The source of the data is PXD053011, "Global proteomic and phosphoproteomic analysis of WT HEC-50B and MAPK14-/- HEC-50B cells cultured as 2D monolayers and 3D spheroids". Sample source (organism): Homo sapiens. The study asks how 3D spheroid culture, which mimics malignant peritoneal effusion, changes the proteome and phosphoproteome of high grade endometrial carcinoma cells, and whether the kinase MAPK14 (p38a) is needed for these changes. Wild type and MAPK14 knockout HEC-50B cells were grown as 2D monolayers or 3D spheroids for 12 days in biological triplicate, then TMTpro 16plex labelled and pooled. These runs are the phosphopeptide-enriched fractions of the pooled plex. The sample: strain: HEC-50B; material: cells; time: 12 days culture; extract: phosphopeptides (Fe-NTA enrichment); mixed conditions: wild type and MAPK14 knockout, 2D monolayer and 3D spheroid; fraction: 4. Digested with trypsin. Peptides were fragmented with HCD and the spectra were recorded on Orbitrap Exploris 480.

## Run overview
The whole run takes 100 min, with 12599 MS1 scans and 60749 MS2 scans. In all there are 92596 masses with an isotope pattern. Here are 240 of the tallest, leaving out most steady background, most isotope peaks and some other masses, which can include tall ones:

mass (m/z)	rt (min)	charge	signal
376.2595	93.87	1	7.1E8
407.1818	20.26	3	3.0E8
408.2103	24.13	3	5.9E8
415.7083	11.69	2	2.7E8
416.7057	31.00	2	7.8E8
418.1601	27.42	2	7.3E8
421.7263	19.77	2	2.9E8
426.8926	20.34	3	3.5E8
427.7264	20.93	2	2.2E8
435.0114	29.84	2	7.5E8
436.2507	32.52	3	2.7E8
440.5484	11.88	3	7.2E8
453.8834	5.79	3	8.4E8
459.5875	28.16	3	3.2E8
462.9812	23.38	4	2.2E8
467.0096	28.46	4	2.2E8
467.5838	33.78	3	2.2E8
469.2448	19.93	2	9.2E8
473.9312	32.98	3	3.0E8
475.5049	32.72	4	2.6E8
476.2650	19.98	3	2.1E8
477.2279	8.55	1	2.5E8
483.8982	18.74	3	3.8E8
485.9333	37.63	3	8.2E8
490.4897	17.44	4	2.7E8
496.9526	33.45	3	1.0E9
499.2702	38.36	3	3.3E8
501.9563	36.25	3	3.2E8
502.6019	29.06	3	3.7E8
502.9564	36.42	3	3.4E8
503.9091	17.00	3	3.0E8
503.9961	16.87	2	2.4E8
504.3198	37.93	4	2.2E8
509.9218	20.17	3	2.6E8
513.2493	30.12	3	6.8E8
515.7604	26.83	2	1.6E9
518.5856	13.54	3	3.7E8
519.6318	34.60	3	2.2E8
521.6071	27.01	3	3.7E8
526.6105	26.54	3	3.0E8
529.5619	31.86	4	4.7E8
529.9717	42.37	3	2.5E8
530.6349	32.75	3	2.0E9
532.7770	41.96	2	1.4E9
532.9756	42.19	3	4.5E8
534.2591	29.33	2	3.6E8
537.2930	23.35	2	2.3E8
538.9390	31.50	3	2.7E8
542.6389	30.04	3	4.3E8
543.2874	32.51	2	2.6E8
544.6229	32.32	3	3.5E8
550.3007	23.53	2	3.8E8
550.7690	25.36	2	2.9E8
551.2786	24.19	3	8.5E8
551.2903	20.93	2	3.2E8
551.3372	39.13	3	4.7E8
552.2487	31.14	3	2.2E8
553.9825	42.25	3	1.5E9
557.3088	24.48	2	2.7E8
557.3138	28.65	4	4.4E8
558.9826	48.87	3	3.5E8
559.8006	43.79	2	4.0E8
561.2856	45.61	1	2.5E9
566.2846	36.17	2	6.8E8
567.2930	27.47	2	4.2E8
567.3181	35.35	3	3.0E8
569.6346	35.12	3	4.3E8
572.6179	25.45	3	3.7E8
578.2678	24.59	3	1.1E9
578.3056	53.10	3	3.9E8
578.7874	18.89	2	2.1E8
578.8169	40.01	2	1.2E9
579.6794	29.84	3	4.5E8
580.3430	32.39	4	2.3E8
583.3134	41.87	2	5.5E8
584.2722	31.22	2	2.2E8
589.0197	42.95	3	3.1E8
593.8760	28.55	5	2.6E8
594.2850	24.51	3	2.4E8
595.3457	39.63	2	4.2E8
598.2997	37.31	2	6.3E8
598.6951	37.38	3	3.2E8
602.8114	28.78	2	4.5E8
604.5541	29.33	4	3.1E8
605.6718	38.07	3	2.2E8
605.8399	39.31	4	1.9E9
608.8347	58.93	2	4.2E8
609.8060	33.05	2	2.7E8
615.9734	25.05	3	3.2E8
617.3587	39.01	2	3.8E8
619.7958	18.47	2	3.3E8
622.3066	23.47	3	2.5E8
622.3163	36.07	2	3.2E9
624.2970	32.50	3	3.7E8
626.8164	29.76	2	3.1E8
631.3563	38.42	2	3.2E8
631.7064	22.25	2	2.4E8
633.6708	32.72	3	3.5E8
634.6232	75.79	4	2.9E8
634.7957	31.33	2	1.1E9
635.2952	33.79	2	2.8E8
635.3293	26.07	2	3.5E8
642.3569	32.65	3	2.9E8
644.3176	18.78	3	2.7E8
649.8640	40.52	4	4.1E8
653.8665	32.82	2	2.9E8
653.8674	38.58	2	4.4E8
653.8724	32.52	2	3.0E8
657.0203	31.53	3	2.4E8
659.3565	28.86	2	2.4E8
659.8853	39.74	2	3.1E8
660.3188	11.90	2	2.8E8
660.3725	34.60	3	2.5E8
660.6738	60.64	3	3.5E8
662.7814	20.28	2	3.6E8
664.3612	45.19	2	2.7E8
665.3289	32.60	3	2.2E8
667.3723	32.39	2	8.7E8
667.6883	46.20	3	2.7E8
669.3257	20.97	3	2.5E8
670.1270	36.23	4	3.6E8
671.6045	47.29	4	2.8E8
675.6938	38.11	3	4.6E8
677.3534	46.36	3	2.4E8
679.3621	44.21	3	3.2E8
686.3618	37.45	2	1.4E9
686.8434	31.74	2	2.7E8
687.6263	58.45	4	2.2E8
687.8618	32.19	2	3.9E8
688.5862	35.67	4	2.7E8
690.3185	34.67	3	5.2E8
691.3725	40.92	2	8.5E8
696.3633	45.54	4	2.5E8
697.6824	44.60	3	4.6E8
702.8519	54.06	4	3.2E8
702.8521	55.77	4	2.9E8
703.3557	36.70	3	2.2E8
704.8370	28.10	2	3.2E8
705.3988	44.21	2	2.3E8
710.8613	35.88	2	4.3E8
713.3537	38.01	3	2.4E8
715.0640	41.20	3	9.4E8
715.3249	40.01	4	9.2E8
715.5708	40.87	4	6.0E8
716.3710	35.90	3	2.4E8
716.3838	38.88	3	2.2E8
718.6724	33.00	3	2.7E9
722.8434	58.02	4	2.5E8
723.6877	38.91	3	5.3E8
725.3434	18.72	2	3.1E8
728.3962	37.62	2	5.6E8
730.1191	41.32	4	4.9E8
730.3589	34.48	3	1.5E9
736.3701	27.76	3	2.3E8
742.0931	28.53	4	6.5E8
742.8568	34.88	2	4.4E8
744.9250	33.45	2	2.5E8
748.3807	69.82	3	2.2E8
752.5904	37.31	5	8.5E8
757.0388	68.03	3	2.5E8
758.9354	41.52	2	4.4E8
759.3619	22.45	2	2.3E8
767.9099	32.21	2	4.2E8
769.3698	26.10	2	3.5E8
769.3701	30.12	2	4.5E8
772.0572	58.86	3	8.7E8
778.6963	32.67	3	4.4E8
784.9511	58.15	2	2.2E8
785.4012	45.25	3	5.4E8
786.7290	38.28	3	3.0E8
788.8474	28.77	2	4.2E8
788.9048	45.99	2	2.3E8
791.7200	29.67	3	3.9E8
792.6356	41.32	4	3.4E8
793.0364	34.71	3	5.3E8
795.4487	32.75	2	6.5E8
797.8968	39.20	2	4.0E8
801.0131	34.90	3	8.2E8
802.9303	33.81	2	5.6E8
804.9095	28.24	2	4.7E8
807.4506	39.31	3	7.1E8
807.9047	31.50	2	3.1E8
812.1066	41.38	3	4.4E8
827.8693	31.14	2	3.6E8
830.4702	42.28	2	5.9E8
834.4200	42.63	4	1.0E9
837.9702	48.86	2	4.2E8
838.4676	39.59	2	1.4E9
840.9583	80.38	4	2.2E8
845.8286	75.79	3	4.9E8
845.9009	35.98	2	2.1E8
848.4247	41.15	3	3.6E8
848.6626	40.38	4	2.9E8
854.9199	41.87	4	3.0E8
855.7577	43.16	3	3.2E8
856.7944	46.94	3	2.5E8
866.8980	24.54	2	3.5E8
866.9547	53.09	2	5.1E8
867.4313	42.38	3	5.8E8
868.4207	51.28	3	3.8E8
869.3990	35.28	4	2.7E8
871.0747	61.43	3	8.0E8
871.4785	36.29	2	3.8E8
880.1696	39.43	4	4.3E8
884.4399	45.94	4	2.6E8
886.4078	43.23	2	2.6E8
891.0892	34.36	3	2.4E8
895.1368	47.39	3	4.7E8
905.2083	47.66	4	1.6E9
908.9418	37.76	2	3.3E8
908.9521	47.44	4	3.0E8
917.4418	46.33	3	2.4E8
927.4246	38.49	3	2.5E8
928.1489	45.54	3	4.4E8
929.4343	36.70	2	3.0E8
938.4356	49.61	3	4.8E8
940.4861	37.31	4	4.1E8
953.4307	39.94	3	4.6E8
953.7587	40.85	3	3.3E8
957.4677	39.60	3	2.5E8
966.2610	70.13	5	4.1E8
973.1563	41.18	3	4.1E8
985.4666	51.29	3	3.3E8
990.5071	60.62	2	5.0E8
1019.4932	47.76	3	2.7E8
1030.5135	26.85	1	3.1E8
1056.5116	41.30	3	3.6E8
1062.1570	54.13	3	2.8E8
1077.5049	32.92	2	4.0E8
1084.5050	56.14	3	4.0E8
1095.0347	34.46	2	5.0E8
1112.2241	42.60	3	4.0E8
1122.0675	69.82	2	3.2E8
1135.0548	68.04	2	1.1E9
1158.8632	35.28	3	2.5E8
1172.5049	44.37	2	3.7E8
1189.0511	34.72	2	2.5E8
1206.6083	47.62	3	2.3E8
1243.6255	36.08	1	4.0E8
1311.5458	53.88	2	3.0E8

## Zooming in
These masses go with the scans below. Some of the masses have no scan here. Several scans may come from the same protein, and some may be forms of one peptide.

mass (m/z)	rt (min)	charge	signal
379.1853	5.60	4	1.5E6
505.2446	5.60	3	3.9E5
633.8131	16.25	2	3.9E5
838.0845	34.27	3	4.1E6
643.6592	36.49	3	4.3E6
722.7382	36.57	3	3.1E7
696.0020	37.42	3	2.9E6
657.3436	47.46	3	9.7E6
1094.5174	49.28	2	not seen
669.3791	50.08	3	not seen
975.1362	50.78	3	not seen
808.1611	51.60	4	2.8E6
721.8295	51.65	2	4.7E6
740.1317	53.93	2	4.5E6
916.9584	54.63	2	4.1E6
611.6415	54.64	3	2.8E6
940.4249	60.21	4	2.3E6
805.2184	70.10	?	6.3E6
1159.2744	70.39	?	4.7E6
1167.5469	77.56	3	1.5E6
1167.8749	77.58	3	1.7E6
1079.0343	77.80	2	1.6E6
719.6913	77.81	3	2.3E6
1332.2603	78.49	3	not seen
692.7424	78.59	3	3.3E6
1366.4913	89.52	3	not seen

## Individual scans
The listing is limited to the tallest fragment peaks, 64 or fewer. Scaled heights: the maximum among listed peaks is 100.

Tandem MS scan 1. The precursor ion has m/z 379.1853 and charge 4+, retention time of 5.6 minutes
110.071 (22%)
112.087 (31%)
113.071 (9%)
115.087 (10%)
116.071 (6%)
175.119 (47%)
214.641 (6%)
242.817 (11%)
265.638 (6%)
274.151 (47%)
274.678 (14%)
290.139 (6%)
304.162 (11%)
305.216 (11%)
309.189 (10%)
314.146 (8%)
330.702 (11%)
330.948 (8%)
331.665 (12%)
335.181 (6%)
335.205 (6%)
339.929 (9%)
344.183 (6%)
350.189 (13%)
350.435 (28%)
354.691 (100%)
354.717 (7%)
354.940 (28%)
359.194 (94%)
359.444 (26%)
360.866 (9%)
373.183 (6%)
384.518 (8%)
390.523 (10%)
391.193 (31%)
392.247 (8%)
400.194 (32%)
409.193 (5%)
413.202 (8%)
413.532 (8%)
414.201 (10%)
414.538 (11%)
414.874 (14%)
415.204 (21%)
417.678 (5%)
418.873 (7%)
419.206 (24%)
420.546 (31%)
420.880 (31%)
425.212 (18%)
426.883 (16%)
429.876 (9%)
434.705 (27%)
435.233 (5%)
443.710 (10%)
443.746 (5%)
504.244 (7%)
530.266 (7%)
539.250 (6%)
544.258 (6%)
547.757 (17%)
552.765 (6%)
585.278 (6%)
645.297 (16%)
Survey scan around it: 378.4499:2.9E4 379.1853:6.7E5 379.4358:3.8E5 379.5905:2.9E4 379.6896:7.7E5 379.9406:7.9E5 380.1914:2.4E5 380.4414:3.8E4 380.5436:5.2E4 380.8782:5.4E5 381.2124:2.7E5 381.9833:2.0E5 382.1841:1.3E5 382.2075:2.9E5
Peak labels: y1 +R = 175.119, y2 +E = 304.162, y3 +S = 391.193, y4(2+) +R = 274.151, y5(2+) +D = 331.665, y6(2+) +H = 400.194, b1 +(+304.21)-S = 392.247, b2(2+) +R = 274.678, y3-H2O = 373.183, y4-NH3 = 530.266, y4-NH3(2+) = 265.638, y5-NH3 = 645.297, y7-H3PO4(2+) = 434.705, b3-H3PO4(2+) = 309.189, b5-H3PO4(2+) = 435.233, p-H3PO4(4+) = 354.691, internal HDR = 409.193, imm. H = 110.071, imm. R-NH3 = 112.087, tag ion = 305.216, p-H3PO4(4+) 13C = 354.940
Peptide: (+304.21)-SRS(+79.97)HDRSER [98%]

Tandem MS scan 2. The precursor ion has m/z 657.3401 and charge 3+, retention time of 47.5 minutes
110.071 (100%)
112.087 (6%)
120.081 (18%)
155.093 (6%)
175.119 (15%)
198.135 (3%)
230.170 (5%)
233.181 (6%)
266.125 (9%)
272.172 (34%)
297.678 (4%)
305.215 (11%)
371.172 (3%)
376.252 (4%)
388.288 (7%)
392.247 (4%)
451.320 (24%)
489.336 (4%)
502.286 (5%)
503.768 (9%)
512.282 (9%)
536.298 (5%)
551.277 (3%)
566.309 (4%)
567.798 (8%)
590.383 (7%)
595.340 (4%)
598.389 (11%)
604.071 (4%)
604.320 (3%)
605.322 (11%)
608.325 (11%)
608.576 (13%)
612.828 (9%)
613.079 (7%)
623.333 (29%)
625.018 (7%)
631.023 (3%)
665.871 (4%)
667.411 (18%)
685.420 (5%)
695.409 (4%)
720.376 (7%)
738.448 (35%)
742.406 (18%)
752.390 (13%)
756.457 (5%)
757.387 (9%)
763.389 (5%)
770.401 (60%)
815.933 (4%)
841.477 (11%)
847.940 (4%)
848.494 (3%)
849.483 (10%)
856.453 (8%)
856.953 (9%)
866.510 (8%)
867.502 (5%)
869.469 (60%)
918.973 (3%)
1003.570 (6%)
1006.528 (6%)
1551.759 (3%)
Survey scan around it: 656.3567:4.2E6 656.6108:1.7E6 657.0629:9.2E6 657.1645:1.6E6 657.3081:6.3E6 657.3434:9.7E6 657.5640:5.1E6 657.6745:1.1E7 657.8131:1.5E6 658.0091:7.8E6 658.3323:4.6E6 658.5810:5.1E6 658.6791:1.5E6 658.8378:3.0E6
Peak labels: y1 +K(+304.21) = 451.320, y2 +F = 598.389, y6(2+) = 551.277, b1 +(+304.21)-S = 392.247, b3 +GS = 536.298, b4 +S = 623.333, b5 +F = 770.401, b6 +V = 869.469, b7 +H = 1006.528, b7(2+) = 503.768, b8(2+) +Q = 567.798, y3-H3PO4 = 667.411, y4-H3PO4 = 738.448, y5-H3PO4 = 866.510, y6-H3PO4 = 1003.570, y6-H3PO4(2+) = 502.286, b4-H2O = 605.322, b5-H2O = 752.390, a4 = 595.340, a5 = 742.406, a6 = 841.477, internal HQ = 266.125, imm. H = 110.071, imm. F = 120.081, tag ion = 305.215
Peptide: (+304.21)-SGSSFVHQAS(+79.97)FK(+304.21) [99%]

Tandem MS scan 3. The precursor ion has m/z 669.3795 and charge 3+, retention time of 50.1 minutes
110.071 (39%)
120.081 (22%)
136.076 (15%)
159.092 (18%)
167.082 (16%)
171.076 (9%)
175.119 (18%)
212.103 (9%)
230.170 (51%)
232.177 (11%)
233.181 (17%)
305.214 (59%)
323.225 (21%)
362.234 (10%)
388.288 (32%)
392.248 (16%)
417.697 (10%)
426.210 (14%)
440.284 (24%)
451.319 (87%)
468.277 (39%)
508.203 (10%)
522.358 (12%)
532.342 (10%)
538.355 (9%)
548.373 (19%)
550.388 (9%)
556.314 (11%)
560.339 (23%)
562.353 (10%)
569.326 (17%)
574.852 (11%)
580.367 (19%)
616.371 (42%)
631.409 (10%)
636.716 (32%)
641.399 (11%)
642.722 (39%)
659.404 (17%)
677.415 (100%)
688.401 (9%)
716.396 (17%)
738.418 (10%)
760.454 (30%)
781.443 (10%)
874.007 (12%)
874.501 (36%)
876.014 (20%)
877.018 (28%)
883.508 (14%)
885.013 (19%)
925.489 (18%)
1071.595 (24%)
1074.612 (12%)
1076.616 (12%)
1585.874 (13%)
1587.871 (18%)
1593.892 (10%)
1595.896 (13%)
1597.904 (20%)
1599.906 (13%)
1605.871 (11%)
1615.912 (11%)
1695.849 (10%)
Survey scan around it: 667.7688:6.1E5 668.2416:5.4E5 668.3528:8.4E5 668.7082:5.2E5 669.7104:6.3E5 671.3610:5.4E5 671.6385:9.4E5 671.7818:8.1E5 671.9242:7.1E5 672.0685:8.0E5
Peak labels: y1 +K(+304.21) = 451.319, y2 +E = 580.367, y3 +P = 677.415, b1 +(+304.21)-Y = 468.277, b2 +T = 569.326, b3 +F = 716.396, b4(2+) +K(+304.21) = 574.852, y2-H2O = 562.353, y3-H2O = 659.404, y4-H3PO4 = 760.454, b5-H3PO4(2+) = 616.371, a1 = 440.284, a3 = 688.401, p-H3PO4(3+) = 636.716, imm. F = 120.081, imm. Y = 136.076, tag ion = 305.214
Peptide: (+304.21)-YTFK(+304.21)T(+79.97)PEK(+304.21) [99%]

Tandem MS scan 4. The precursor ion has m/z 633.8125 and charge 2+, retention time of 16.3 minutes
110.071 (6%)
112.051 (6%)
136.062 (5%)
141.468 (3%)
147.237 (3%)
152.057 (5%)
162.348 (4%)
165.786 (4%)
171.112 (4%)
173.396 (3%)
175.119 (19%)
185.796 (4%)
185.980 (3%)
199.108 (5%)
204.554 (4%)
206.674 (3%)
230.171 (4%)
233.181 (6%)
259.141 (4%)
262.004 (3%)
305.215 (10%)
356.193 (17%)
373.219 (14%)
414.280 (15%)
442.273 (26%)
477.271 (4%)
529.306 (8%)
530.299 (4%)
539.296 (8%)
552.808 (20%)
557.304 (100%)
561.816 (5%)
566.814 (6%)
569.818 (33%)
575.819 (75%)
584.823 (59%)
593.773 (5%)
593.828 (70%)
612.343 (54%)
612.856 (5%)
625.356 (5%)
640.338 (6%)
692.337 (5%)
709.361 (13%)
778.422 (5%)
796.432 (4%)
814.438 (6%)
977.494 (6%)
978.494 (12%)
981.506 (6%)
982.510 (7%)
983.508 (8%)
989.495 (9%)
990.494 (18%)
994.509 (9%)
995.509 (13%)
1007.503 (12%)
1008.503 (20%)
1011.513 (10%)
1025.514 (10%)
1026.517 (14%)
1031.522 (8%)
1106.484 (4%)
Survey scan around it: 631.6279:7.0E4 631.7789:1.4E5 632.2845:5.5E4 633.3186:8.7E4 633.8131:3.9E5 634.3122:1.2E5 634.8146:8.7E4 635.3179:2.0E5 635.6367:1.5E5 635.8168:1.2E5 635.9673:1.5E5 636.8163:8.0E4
Peak labels: y1 +R = 175.119, y3 +PT = 373.219, y5 +PS = 557.304, b1 +(+304.21)-H = 442.273, b2 +S = 529.306, y2-NH3 = 259.141, y3-NH3 = 356.193, y5-H2O = 539.296, y6-H3PO4 = 640.338, b3-H3PO4 = 612.343, b5-H3PO4 = 796.432, a1 = 414.280, p-H3PO4(2+) = 584.823, internal PT-CO = 171.112, internal PT = 199.108, imm. H = 110.071, tag ion = 305.215
Peptide: (+304.21)-HST(+79.97)PSPTR [95%]

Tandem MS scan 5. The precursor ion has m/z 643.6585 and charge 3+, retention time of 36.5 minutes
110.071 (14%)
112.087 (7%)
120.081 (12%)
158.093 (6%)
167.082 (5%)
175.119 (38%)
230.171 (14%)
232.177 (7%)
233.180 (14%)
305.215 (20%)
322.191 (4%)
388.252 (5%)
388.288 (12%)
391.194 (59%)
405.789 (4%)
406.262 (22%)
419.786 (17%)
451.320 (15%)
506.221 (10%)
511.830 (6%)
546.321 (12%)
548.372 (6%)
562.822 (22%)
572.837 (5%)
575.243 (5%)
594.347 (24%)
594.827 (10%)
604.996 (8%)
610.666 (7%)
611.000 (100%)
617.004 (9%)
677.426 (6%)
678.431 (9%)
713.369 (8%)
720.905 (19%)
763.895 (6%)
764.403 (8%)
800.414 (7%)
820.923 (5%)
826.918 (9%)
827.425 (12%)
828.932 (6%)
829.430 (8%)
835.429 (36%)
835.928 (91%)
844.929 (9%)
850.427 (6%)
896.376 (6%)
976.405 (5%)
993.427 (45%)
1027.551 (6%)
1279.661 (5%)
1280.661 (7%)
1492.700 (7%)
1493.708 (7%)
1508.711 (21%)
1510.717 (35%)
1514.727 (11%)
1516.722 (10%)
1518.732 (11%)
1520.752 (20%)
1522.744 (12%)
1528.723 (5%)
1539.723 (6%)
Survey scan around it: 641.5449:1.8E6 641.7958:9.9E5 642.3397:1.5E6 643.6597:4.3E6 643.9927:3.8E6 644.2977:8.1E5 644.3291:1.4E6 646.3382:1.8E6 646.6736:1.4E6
Peak labels: y1 +R = 175.119, y3 +SE = 391.194, y4 +D = 506.221, b1 +(+304.21)-T = 406.262, b2(2+) +K(+304.21) = 419.786, b4(2+) +PS = 511.830, y1-NH3 = 158.093, y5-H3PO4 = 575.243, y8-H3PO4 = 896.376, y9-H3PO4 = 993.427, y10-H3PO4(2+) = 713.369, b8-H3PO4(2+) = 720.905, p-H3PO4(3+) = 611.000, imm. R-NH3 = 112.087, imm. F = 120.081, tag ion = 305.215
Peptide: (+304.21)-TK(+304.21)PSSFS(+79.97)DSER [90%] or (+304.21)-TK(+304.21)PSS(+79.97)FSDSER [10%]

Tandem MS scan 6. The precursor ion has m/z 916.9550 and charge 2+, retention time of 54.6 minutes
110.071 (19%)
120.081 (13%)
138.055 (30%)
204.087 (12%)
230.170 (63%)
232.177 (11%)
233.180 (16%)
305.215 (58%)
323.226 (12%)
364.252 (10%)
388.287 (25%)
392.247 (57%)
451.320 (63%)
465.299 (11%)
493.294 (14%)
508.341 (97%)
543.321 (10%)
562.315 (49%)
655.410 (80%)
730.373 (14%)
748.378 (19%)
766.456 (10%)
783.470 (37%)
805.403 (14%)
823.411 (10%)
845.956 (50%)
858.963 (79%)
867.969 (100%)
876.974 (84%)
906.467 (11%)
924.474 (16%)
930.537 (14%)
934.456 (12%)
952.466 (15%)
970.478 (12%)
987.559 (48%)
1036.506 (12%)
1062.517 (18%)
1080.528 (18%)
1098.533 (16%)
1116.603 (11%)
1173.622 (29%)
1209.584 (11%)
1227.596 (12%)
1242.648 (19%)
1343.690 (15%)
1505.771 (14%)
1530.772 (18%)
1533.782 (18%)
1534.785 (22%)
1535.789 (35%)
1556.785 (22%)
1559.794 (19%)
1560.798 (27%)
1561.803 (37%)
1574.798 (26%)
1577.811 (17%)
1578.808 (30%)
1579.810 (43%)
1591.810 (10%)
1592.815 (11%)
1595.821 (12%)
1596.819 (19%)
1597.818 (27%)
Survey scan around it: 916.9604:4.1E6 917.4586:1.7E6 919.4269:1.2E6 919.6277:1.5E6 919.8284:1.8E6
Peak labels: y1 +K(+304.21) = 451.320, y2 +G = 508.341, y3 +F = 655.410, y4 +Q = 783.470, y5 +F = 930.537, y6 +G = 987.559, y7 +E = 1116.603, y8 +G = 1173.622, b1 +(+304.21)-S = 392.247, b2 +T = 493.294, y9-H3PO4 = 1242.648, y10-H3PO4 = 1343.690, b3-H3PO4 = 562.315, b5-H3PO4 = 748.378, b6-H3PO4 = 805.403, b7-H3PO4 = 952.466, b8-H3PO4 = 1080.528, b9-H3PO4 = 1227.596, a1 = 364.252, a2 = 465.299, p-H3PO4(2+) = 867.969, imm. F = 120.081, tag ion = 305.215
Peptide: (+304.21)-STS(+79.97)GEGFQFGK(+304.21) [99%]

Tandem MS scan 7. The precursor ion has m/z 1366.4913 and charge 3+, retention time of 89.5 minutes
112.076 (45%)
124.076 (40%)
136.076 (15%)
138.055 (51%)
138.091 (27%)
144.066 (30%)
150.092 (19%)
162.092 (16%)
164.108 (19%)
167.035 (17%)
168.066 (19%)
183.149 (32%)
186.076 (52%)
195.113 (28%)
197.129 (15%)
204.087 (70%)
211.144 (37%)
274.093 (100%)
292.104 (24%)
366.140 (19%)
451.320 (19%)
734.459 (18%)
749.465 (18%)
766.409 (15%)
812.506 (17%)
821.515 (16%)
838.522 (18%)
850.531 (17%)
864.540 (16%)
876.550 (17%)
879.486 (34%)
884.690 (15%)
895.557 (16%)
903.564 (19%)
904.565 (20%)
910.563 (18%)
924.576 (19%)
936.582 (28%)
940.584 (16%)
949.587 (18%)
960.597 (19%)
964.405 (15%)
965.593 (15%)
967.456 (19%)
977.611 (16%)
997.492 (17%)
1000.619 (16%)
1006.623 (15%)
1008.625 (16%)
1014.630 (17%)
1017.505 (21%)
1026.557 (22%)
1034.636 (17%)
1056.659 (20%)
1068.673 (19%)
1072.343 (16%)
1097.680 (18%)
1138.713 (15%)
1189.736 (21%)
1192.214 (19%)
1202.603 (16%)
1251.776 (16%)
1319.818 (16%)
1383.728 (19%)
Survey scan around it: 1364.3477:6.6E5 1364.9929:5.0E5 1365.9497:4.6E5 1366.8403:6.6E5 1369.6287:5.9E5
Peak labels: none
Peptide: no reliable match

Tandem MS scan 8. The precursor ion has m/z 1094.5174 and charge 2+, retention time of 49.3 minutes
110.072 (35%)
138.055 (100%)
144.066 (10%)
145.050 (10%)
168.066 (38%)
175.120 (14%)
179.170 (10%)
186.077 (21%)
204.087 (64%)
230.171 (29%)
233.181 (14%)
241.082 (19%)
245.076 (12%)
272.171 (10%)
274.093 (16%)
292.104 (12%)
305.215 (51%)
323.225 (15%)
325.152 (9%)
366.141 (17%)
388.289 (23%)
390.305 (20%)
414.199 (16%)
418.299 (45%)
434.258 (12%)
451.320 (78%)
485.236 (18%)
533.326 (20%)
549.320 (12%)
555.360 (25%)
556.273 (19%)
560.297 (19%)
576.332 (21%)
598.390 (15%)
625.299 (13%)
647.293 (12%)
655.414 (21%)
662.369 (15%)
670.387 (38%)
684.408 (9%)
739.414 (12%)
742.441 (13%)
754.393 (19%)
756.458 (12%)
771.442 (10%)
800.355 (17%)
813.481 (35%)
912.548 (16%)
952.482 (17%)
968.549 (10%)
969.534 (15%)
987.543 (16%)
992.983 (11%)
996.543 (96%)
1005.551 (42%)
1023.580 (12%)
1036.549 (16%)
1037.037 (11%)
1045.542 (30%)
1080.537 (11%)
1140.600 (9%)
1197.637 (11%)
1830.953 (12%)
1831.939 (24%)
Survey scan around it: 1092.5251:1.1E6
Peak labels: y1 +K(+304.21) = 451.320, y2 +F = 598.390, y3 +G = 655.414, y4 +T = 756.458, y5 +G = 813.481, y6 +V = 912.548, b1 +(+304.21)-L = 418.299, b2 +H = 555.360, b3 +D = 670.387, y7-NH3 = 1023.580, b4-H3PO4 = 739.414, a1 = 390.305, p-H3PO4(2+) = 1045.542, imm. H = 110.072, tag ion = 305.215
Peptide: (+304.21)-LHDS(+79.97)SGS(+79.97)QVGTGFK(+304.21) [40%] or (+304.21)-LHDS(+79.97)S(+79.97)GSQVGTGFK(+304.21) [40%] or (+304.21)-LHDSS(+79.97)GS(+79.97)QVGTGFK(+304.21) [20%]

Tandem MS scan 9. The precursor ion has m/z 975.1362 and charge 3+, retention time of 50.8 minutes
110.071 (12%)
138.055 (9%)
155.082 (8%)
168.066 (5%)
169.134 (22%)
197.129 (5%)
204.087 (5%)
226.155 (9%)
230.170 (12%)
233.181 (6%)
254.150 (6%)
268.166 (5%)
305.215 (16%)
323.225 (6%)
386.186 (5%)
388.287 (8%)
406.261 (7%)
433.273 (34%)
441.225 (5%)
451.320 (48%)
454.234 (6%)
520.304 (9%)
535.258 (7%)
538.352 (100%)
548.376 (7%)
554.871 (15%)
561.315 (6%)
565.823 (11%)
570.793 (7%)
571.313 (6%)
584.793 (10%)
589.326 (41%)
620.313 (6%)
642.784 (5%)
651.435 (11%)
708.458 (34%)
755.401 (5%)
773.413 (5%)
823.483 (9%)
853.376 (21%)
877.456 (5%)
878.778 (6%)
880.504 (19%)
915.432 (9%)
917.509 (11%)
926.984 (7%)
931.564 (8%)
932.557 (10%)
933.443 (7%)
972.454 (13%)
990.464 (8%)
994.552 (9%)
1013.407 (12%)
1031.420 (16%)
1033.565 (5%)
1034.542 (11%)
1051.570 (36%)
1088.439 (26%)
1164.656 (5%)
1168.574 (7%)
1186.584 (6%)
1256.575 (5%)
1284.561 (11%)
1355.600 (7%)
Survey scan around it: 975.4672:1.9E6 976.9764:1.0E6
Peak labels: y1 +K(+304.21) = 451.320, y2 +S = 538.352, y3 +I = 651.435, y4 +G = 708.458, y5 +D = 823.483, y6 +G = 880.504, y7 +N = 994.552, y8 +G = 1051.570, y9 +I = 1164.656, b1 +(+304.21)-Q = 433.273, b2 +S = 520.304, b6 = 1031.420, b7 +G = 1088.439, b9 +PV = 1284.561, b10 +A = 1355.600, y8-H2O = 1033.565, y8-NH3 = 1034.542, b3-H3PO4 = 589.326, b5-H3PO4 = 773.413, b5-H2O = 853.376, b6-H3PO4 = 933.443, b6-H2O = 1013.407, b7-H3PO4 = 990.464, b9-H3PO4 = 1186.584, a9 = 1256.575, internal GP = 155.082, internal PV-CO = 169.134, internal PV = 197.129, internal GPV = 254.150, internal PVA = 268.166, tag ion = 305.215
Peptide: (+304.21)-QSS(+79.97)PSC(+57.02)GPVAETSSIGNGDGISK(+304.21) [98%]

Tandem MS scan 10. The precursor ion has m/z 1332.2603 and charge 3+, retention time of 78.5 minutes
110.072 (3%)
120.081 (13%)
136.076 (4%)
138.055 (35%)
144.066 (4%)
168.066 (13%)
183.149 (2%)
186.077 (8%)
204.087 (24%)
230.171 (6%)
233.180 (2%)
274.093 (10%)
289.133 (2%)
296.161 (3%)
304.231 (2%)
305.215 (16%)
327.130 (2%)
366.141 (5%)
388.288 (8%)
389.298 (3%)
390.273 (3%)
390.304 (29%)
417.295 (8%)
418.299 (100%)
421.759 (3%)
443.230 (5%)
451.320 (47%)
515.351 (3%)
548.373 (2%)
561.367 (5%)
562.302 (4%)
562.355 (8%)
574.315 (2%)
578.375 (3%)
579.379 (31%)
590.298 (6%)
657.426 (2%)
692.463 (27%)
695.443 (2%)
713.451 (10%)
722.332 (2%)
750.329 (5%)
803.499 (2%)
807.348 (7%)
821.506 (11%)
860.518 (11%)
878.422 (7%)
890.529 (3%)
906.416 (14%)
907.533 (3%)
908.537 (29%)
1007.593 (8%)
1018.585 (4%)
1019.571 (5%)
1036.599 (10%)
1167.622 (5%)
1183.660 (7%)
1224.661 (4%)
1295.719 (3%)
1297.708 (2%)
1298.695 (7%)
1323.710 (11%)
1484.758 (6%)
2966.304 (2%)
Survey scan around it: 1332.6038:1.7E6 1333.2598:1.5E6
Peak labels: y1 +K(+304.21) = 451.320, y2 +Q = 579.379, y3 +L = 692.463, y4 +E = 821.506, y5 +S = 908.537, y6 +Q = 1036.599, y7 +F = 1183.660, y8 +D = 1298.695, y10 +GE = 1484.758, b1 +(+304.21)-L = 418.299, b2 +P = 515.351, b4 +PT = 713.451, b5 +F = 860.518, b6 +F = 1007.593, b7 +C(+57.02) = 1167.622, b9 +GV = 1323.710, y2-H2O = 561.367, y2-NH3 = 562.355, y4-H2O = 803.499, y5-H2O = 890.529, y6-H2O = 1018.585, y6-NH3 = 1019.571, b4-H2O = 695.443, a1 = 390.304, a9 = 1295.719, internal PPT = 296.161, internal PPTF = 443.230, internal PPTFF = 590.298, internal PPTFFC(+57.02) = 750.329, imm. F = 120.081, tag ion = 305.215
Peptide: (+304.21)-LPPTFFC(+57.02)GVC(+57.02)S(+79.97)DTDEDNGNGEDFQSELQK(+304.21) [65%] or (+304.21)-LPPTFFC(+57.02)GVC(+57.02)SDT(+79.97)DEDNGNGEDFQSELQK(+304.21) [30%]

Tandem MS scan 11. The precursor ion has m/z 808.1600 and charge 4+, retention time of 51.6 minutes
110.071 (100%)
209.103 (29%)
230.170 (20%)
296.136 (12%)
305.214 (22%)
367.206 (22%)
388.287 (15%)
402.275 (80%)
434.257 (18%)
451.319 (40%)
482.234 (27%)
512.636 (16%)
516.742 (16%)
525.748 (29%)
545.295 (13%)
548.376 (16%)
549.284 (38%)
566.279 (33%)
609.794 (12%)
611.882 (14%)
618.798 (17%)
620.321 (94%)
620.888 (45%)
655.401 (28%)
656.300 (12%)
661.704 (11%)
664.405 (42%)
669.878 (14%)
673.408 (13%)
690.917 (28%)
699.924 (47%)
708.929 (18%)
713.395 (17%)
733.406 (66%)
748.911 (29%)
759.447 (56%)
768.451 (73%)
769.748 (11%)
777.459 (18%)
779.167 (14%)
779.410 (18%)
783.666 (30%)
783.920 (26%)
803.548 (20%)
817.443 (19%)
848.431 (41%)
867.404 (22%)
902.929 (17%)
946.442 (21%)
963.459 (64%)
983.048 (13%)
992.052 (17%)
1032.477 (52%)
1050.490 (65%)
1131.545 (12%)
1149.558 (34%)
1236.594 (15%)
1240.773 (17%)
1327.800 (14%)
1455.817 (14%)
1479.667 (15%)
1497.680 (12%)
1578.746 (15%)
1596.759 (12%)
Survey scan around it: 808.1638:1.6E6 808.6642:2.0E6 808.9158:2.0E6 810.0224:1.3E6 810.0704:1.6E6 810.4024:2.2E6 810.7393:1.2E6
Peak labels: y1 +K(+304.21) = 451.319, y4 +PVR = 803.548, y4(2+) = 402.275, y9(2+) = 669.878, y10(2+) +S = 713.395, y11(2+) +A = 748.911, y12(2+) +H = 817.443, y12(3+) = 545.295, b1 +(+304.21)-E = 434.257, b2 +D = 549.284, b3 +A = 620.321, b4 +L = 733.406, b5 +D = 848.431, b6 +D = 963.459, b7 +S = 1050.490, b8 +V = 1149.558, b9 +S = 1236.594, b12 +SSS = 1497.680, b13 +V = 1596.759, b14(2+) +H = 867.404, b15(2+) +A = 902.929, b16(2+) +S = 946.442, y9-H3PO4 = 1240.773, y9-H3PO4(2+) = 620.888, y10-H3PO4 = 1327.800, y10-H3PO4(2+) = 664.405, y11-H3PO4(2+) = 699.924, y12-H3PO4(2+) = 768.451, y17-H3PO4(2+) = 992.052, b7-H2O = 1032.477, b8-H2O = 1131.545, b12-H2O = 1479.667, b13-H2O = 1578.746, p-H3PO4(4+) = 783.666, internal HA = 209.103, internal HAS = 296.136, imm. H = 110.071, tag ion = 305.214, p-H3PO4(4+) 13C = 783.920
Peptide: (+304.21)-EDALDDSVSSSSVHASPLASS(+79.97)PVRK(+304.21) [80%] or (+304.21)-EDALDDSVSSSSVHASPLAS(+79.97)SPVRK(+304.21) [20%]

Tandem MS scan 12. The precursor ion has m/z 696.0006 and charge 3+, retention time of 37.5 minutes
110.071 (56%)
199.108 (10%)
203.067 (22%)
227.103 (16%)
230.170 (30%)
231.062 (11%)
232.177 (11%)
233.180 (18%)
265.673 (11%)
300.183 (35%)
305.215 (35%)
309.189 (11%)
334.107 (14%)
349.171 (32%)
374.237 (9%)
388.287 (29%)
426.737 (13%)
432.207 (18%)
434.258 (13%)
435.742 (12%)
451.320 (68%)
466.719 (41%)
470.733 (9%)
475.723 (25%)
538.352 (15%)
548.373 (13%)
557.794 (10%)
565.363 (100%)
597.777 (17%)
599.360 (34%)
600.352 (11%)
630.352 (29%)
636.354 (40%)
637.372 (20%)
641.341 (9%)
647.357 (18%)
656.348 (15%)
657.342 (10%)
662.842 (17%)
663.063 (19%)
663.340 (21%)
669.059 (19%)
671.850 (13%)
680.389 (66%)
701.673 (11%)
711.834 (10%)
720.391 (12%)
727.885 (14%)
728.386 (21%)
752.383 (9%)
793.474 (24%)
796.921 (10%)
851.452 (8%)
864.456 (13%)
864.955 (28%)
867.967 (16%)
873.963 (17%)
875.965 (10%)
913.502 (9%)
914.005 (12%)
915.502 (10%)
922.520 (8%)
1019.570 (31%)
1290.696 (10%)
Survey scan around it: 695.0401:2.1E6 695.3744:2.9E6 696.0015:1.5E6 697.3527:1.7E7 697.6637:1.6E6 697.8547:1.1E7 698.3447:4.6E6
Peak labels: y1 +K(+304.21) = 451.320, y2 +S = 538.352, y5(2+) +QGE = 426.737, b1 +(+304.21)-E = 434.258, y10-H3PO4(2+) = 663.340, tag ion = 305.215
Peptide: (+304.21)-EIDT(+79.97)DSTSQGESK(+304.21) isolated at M+1 [20%] or (+304.21)-EIDTDS(+79.97)TSQGESK(+304.21) isolated at M+1 [10%]

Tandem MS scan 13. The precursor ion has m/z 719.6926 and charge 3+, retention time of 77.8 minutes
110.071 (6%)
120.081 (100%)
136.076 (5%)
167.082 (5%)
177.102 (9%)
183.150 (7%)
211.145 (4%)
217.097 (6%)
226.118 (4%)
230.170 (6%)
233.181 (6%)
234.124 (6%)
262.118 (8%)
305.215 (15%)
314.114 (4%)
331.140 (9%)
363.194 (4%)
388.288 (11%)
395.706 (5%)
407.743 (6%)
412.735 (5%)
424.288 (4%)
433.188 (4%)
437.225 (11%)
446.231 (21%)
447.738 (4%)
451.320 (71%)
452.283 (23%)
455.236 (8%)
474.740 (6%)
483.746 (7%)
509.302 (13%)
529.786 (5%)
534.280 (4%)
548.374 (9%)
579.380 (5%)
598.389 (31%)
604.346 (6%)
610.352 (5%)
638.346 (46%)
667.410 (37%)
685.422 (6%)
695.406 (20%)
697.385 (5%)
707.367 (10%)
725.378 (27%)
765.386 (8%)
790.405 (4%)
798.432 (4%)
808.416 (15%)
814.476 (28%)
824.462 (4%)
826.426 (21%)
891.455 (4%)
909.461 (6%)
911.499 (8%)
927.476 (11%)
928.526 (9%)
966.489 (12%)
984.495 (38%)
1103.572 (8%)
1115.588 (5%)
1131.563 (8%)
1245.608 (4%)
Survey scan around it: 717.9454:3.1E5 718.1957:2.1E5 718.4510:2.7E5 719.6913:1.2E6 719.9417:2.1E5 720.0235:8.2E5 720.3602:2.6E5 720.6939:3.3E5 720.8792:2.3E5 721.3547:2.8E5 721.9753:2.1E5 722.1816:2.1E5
Peak labels: y1 +K(+304.21) = 451.320, y2 +F = 598.389, y3 +S(+79.97) = 765.386, b1 +(+304.21)-F = 452.283, b2 +G = 509.302, b3 +E = 638.346, b4 +S = 725.378, b5 +T = 826.426, b6 +T = 927.476, b7 +G = 984.495, b8 +F = 1131.563, b9 +N = 1245.608, y3-H3PO4 = 667.410, y4-H3PO4 = 814.476, y4-H3PO4(2+) = 407.743, y5-H3PO4 = 928.526, b4-H2O = 707.367, b5-H2O = 808.416, b6-H2O = 909.461, b7-H2O = 966.489, a1 = 424.288, a3 = 610.352, a4 = 697.385, a5 = 798.432, a8 = 1103.572, internal FN-CO = 234.124, internal FN = 262.118, imm. F = 120.081, tag ion = 305.215
Peptide: (+304.21)-FGESTTGFNFS(+79.97)FK(+304.21) [99%]

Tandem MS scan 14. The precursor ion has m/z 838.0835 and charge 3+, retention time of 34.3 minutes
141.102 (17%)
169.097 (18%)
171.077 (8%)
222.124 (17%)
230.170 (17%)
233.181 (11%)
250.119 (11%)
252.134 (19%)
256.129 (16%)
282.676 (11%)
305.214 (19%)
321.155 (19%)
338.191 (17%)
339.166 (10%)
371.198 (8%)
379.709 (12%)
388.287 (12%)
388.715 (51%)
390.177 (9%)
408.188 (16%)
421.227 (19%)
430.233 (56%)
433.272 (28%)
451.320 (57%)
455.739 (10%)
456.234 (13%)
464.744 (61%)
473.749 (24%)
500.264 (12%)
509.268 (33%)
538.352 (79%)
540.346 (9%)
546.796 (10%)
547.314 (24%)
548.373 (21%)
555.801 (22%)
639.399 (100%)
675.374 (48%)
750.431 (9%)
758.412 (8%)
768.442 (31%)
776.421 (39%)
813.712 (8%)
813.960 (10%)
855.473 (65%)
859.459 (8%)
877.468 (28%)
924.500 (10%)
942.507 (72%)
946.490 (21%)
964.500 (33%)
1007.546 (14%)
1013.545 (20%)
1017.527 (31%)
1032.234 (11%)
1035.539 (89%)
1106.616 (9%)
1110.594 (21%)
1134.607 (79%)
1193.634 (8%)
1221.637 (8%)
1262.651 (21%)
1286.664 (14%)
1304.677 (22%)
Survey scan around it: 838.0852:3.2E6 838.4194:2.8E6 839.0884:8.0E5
Peak labels: y1 +K(+304.21) = 451.320, y2 +S = 538.352, y3 +T = 639.399, y4 +E = 768.442, y5 +S = 855.473, y6 +S = 942.507, y7 +A = 1013.545, y8 +P = 1110.594, y8(2+) = 555.801, b1 +(+304.21)-Q = 433.272, b2 +N = 547.314, b3 +Q = 675.374, b4 +T = 776.421, b5 +T = 877.468, b6 +S = 964.500, b7 +A = 1035.539, b8 +V = 1134.607, b9 +S = 1221.637, y4-H2O = 750.431, y6-H2O = 924.500, y8-H2O(2+) = 546.796, y9-H3PO4 = 1193.634, b4-H2O = 758.412, b5-H2O = 859.459, b6-H2O = 946.490, b7-H2O = 1017.527, b10-H3PO4 = 1304.677, a7 = 1007.546, a8 = 1106.616, internal PA-CO = 141.102, internal PA = 169.097, internal PAS = 256.129, tag ion = 305.214
Peptide: (+304.21)-QNQTTSAVST(+79.97)PASSETSK(+304.21) [95%]

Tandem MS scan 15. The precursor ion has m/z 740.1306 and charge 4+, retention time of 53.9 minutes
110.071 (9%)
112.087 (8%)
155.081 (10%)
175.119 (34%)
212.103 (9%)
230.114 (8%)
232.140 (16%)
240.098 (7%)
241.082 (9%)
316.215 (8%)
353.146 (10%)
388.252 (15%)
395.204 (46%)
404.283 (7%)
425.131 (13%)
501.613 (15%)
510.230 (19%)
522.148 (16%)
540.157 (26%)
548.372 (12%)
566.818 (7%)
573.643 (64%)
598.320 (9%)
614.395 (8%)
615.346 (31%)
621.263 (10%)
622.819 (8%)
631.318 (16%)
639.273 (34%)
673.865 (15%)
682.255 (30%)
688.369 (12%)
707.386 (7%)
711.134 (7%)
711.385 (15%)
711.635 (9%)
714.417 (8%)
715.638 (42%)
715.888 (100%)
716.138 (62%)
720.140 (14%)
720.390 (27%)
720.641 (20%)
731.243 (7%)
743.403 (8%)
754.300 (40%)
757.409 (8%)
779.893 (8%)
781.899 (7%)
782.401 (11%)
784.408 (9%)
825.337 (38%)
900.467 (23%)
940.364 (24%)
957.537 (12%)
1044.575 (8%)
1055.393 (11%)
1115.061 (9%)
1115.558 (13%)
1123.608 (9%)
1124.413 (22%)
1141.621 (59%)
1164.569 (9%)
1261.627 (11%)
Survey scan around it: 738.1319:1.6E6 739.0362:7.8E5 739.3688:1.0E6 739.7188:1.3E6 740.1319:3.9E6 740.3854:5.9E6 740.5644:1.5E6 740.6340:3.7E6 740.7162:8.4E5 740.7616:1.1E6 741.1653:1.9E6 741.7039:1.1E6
Peak labels: y1 +R = 175.119, y5 = 615.346, y6 +V = 714.417, y9 +GSV = 957.537, y10 +S = 1044.575, y11 +P = 1141.621, b1 +(+304.21)-V = 404.283, b3(2+) +AR = 316.215, b8(2+) = 566.818, b10(2+) +VD = 673.865, b11(3+) +R = 501.613, y5-NH3 = 598.320, y11-H2O = 1123.608, y14-H3PO4(2+) = 757.409, y21-H3PO4(2+) = 1115.061, b3-NH3 = 614.395, b11-NH3(2+) = 743.403, p-H3PO4(4+) = 715.638, imm. R-NH3 = 112.087, p-H3PO4(4+) 13C = 715.888, p-H3PO4(4+) 13C2 = 716.138, y21-H3PO4(2+) 13C = 1115.558
Peptide: (+304.21)-VARPTSSEVDRFS(+79.97)PSGSVVPLTER [90%]

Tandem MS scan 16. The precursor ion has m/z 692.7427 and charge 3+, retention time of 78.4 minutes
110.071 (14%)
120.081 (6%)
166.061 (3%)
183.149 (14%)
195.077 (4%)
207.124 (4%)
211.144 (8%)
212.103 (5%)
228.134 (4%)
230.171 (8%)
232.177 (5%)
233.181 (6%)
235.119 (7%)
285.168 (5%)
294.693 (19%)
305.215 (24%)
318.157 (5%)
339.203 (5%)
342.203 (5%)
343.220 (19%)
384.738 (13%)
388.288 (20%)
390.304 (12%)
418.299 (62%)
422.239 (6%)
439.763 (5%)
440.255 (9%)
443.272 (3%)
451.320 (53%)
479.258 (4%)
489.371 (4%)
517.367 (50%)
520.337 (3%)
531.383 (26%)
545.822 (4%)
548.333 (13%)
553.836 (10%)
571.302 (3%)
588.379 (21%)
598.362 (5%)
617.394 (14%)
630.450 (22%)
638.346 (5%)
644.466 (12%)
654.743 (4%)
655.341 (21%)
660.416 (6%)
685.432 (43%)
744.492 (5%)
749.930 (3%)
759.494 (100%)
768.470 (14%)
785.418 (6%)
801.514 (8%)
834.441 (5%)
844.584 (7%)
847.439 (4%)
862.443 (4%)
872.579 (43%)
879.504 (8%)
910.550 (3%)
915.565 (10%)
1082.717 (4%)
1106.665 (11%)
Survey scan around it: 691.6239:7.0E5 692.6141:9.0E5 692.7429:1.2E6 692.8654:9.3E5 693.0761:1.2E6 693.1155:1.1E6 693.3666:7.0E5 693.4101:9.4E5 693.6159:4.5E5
Peak labels: y1 +K(+304.21) = 451.320, y2 +H = 588.379, y2(2+) = 294.693, y3 +P = 685.432, y3(2+) = 343.220, b1 +(+304.21)-L = 418.299, b2 +L = 531.383, b3 +L = 644.466, b4 +D = 759.494, b5 +I = 872.579, b7 +PL = 1082.717, y4-H3PO4 = 768.470, y4-H3PO4(2+) = 384.738, y7-H3PO4 = 1106.665, y7-H3PO4(2+) = 553.836, a1 = 390.304, a5 = 844.584, internal IP-CO = 183.149, internal PH-CO = 207.124, internal IP = 211.144, internal PH = 235.119, internal PLQ = 339.203, internal LLD = 342.203, imm. H = 110.071, tag ion = 305.215
Peptide: (+304.21)-LLLDIPLQT(+79.97)PHK(+304.21) [99%]

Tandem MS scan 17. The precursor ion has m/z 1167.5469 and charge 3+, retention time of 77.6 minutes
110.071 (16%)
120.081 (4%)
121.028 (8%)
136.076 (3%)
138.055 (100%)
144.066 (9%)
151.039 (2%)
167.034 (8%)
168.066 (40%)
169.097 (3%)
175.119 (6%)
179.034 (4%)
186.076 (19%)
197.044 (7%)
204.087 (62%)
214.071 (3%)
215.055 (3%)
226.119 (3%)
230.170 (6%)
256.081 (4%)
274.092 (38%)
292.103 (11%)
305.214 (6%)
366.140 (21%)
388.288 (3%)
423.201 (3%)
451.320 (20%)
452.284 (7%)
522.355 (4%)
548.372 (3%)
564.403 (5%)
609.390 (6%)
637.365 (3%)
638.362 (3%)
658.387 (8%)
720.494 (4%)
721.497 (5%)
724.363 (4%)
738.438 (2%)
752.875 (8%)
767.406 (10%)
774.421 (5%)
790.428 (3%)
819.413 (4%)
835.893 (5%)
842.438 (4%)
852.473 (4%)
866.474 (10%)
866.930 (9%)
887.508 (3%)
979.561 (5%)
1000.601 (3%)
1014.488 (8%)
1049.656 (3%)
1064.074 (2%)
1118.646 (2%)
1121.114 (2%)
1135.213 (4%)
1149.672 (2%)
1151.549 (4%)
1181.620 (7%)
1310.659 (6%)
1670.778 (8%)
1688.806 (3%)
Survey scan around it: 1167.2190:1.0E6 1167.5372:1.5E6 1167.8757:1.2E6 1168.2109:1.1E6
Peak labels: y1 +R = 175.119, y5 = 658.387, b1 +(+304.21)-F = 452.284, b2 +W = 638.362, b3 +E = 767.406, b4 +V = 866.474, b5 +I = 979.561, b7 +SD = 1181.620, b8 +E = 1310.659, b9(2+) +H = 724.363, b10(2+) +G = 752.875, b12(2+) +ID = 866.930, y7-H3PO4 = 842.438, y9-H3PO4 = 1014.488, y10-H3PO4 = 1151.549, y15-H3PO4 = 1670.778, y15-H3PO4(2+) = 835.893, internal HGID = 423.201, imm. H = 110.071, imm. F = 120.081, imm. Y = 136.076, tag ion = 305.214
Peptide: (+304.21)-FWEVISDEHGIDPTGTYHGDS(+79.97)DLQLER [90%]

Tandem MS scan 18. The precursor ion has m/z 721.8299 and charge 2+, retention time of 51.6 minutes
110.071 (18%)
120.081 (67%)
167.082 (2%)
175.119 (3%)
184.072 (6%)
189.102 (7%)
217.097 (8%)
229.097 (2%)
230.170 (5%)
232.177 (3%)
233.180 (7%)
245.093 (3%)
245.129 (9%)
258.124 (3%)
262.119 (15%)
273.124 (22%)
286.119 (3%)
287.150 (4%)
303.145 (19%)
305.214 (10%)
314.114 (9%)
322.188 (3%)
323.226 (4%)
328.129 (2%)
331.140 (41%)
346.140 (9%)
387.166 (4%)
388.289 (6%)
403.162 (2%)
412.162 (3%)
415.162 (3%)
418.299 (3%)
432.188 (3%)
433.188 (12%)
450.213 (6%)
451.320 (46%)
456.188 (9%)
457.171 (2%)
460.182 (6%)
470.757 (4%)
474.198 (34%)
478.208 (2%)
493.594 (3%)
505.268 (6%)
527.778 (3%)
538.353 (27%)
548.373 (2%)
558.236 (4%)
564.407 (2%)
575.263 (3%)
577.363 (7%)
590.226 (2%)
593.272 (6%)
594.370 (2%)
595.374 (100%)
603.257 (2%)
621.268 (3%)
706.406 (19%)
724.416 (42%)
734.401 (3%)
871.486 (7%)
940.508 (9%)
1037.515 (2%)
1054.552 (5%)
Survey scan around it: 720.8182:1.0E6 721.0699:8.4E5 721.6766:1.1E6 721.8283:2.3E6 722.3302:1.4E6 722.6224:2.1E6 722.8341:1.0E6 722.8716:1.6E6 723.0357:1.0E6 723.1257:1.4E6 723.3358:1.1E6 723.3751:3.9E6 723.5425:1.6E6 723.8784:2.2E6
Peak labels: y1 +K(+304.21) = 451.320, y2 +S = 538.353, y3 +G = 595.374, y4 +E = 724.416, y5 +F = 871.486, y3-H2O = 577.363, y4-H2O = 706.406, y6-H3PO4 = 940.508, y6-H3PO4(2+) = 470.757, y7-H3PO4 = 1054.552, y7-H3PO4(2+) = 527.778, b2-H2O = 273.124, b3-H2O = 387.166, b4-H3PO4 = 474.198, b5-H3PO4 = 621.268, internal FN = 262.119, imm. F = 120.081, tag ion = 305.214
Peptide: (+42.01)-TFNS(+79.97)FEGSK(+304.21) [99%]

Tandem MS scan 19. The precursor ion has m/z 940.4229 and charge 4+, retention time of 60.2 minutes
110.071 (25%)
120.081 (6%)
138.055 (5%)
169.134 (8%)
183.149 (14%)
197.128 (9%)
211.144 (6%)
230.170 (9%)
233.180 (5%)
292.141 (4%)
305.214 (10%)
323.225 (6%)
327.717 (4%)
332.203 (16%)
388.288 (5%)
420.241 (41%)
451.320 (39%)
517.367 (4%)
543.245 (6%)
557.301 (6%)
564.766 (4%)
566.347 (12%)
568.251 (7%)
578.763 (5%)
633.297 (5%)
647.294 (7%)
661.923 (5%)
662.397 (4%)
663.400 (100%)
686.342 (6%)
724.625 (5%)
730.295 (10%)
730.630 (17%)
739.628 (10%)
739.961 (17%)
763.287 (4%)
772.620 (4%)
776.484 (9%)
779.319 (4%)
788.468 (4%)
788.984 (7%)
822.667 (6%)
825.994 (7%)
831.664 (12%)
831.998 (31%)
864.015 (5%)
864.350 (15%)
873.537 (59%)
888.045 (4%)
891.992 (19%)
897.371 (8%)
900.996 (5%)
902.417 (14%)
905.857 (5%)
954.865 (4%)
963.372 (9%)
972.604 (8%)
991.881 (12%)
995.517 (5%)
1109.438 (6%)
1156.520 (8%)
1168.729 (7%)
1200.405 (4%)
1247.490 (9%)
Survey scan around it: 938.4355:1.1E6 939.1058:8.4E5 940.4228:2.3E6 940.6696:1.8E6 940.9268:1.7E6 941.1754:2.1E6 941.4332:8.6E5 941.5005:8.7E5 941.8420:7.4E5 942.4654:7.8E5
Peak labels: y1 +K(+304.21) = 451.320, y2 +D = 566.347, y3 +P = 663.400, y3(2+) = 332.203, y4 +L = 776.484, y5 +P = 873.537, y6 +V = 972.604, y8 +PV = 1168.729, b1 +(+304.21)-N(+0.98) = 420.241, b2 +H = 557.301, b3 +E = 686.342, b8-H3PO4(2+) = 543.245, b9-H3PO4 = 1156.520, b9-H3PO4(2+) = 578.763, b10-H3PO4(2+) = 647.294, b15-H3PO4(2+) = 905.857, b16-H3PO4(2+) = 963.372, b17-H3PO4(2+) = 991.881, internal PV-CO = 169.134, internal PL-CO = 183.149, internal PV = 197.128, internal PL = 211.144, internal GPH = 292.141, imm. H = 110.071, imm. F = 120.081, tag ion = 305.214
Peptide: (+304.21)-N(+0.98)HET(+79.97)DGGSAHGDDDDDGPHFEPVVPLPDK(+304.21) [90%]

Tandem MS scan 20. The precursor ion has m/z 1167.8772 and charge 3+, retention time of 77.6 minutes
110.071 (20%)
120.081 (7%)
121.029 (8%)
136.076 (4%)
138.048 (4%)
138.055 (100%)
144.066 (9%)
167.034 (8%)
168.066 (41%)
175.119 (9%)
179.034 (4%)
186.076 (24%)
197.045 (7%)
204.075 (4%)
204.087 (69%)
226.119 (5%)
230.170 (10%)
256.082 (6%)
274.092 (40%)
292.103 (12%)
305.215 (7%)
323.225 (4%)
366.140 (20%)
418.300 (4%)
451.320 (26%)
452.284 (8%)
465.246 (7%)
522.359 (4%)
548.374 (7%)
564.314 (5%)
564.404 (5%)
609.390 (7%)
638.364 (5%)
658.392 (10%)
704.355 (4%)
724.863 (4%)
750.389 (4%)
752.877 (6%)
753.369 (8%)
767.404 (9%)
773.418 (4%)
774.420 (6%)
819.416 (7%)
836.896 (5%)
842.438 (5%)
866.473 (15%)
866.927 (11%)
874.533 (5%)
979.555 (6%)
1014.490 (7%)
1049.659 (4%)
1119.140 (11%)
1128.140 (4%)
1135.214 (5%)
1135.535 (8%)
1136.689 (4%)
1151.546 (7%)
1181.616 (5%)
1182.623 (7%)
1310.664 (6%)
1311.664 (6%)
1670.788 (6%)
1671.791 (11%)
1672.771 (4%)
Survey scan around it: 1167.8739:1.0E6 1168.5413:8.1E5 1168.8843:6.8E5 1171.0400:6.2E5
Peak labels: y1 +R = 175.119, y5 = 658.392, y6 +D = 773.418, b1 +(+304.21)-F = 452.284, b2 +W = 638.364, b3 +E = 767.404, b4 +V = 866.473, b5 +I = 979.555, b7 +SD = 1181.616, b8 +E = 1310.664, b10(2+) +HG = 752.877, b12(2+) +ID = 866.927, y7-H3PO4 = 842.438, y9-H3PO4 = 1014.490, y10-H3PO4 = 1151.546, y15-H3PO4 = 1670.788, imm. H = 110.071, imm. F = 120.081, imm. Y = 136.076, tag ion = 305.215, y6 13C = 774.420, b7 13C = 1182.623, b8 13C = 1311.664, y15-H3PO4 13C = 1671.791
Peptide: (+304.21)-FWEVISDEHGIDPTGTYHGDS(+79.97)DLQLER isolated at M+1 [98%]

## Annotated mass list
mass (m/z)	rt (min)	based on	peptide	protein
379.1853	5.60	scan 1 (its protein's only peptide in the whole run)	(+304.21)-SRS(+79.97)HDRSER	LUC7L3 (rests on one peptide)
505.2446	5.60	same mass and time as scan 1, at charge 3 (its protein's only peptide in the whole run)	(+304.21)-SRS(+79.97)HDRSER	LUC7L3 (rests on one peptide)
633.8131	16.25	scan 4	(+304.21)-HST(+79.97)PSPTR	RANBP2
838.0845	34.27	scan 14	(+304.21)-QNQTTSAVST(+79.97)PASSETSK(+304.21)	RANBP2
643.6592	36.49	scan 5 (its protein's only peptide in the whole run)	(+304.21)-TK(+304.21)PSSFS(+79.97)DSER (site uncertain)	LEMD2 (rests on one peptide)
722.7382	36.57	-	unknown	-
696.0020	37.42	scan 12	(+304.21)-EIDT(+79.97)DSTSQGESK(+304.21) isolated at M+1 (only a guess)	RANBP2, if the peptide is right
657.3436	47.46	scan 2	(+304.21)-SGSSFVHQAS(+79.97)FK(+304.21)	RANBP2
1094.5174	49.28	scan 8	(+304.21)-LHDS(+79.97)SGS(+79.97)QVGTGFK(+304.21) (site uncertain)	RANBP2
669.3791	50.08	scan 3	(+304.21)-YTFK(+304.21)T(+79.97)PEK(+304.21)	RANBP2 (or a close relative)
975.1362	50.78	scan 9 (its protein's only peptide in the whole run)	(+304.21)-QSS(+79.97)PSC(+57.02)GPVAETSSIGNGDGISK(+304.21)	MAP4K5 (rests on one peptide)
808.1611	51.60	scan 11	(+304.21)-EDALDDSVSSSSVHASPLASS(+79.97)PVRK(+304.21) (site uncertain)	RANBP2 (or a close relative)
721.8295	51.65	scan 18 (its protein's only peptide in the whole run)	(+42.01)-TFNS(+79.97)FEGSK(+304.21)	XIAP (rests on one peptide)
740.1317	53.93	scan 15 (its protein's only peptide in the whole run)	(+304.21)-VARPTSSEVDRFS(+79.97)PSGSVVPLTER	ZBTB37 (rests on one peptide)
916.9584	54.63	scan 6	(+304.21)-STS(+79.97)GEGFQFGK(+304.21)	RANBP2 (or a close relative)
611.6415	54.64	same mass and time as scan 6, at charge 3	(+304.21)-STS(+79.97)GEGFQFGK(+304.21)	RANBP2 (or a close relative)
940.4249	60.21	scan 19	(+304.21)-N(+0.98)HET(+79.97)DGGSAHGDDDDDGPHFEPVVPLPDK(+304.21)	RANBP2
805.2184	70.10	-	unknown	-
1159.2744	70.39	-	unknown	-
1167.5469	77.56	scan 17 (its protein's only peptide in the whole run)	(+304.21)-FWEVISDEHGIDPTGTYHGDS(+79.97)DLQLER	TUBB4B (or a close relative) (rests on one peptide)
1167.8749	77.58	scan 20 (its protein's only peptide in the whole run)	(+304.21)-FWEVISDEHGIDPTGTYHGDS(+79.97)DLQLER isolated at M+1	TUBB4B (or a close relative) (rests on one peptide)
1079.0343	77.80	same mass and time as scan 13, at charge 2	(+304.21)-FGESTTGFNFS(+79.97)FK(+304.21)	RANBP2
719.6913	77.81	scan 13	(+304.21)-FGESTTGFNFS(+79.97)FK(+304.21)	RANBP2
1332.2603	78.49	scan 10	(+304.21)-LPPTFFC(+57.02)GVC(+57.02)S(+79.97)DTDEDNGNGEDFQSELQK(+304.21) (site uncertain)	RANBP2
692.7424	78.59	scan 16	(+304.21)-LLLDIPLQT(+79.97)PHK(+304.21)	RANBP2 (or a close relative)
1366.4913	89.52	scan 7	unknown	-

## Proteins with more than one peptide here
- Scans 2, 3, 4, 6, 8, 10, 11, 13, 14, 16 and 19: 11 peptides of E3 SUMO-protein ligase RanBP2 (RANBP2, P49792). These scans cover residues 777-784, 1153-1181, 1447-1458, 1635-1652, 1829-1842, 1953-1963, 2145-2156, 2231-2255, 2260-2272, 2609-2616 and 2731-2759 of its 3224 residues. 4 of the peptides could also come from a close relative. Scan 12 may belong here too.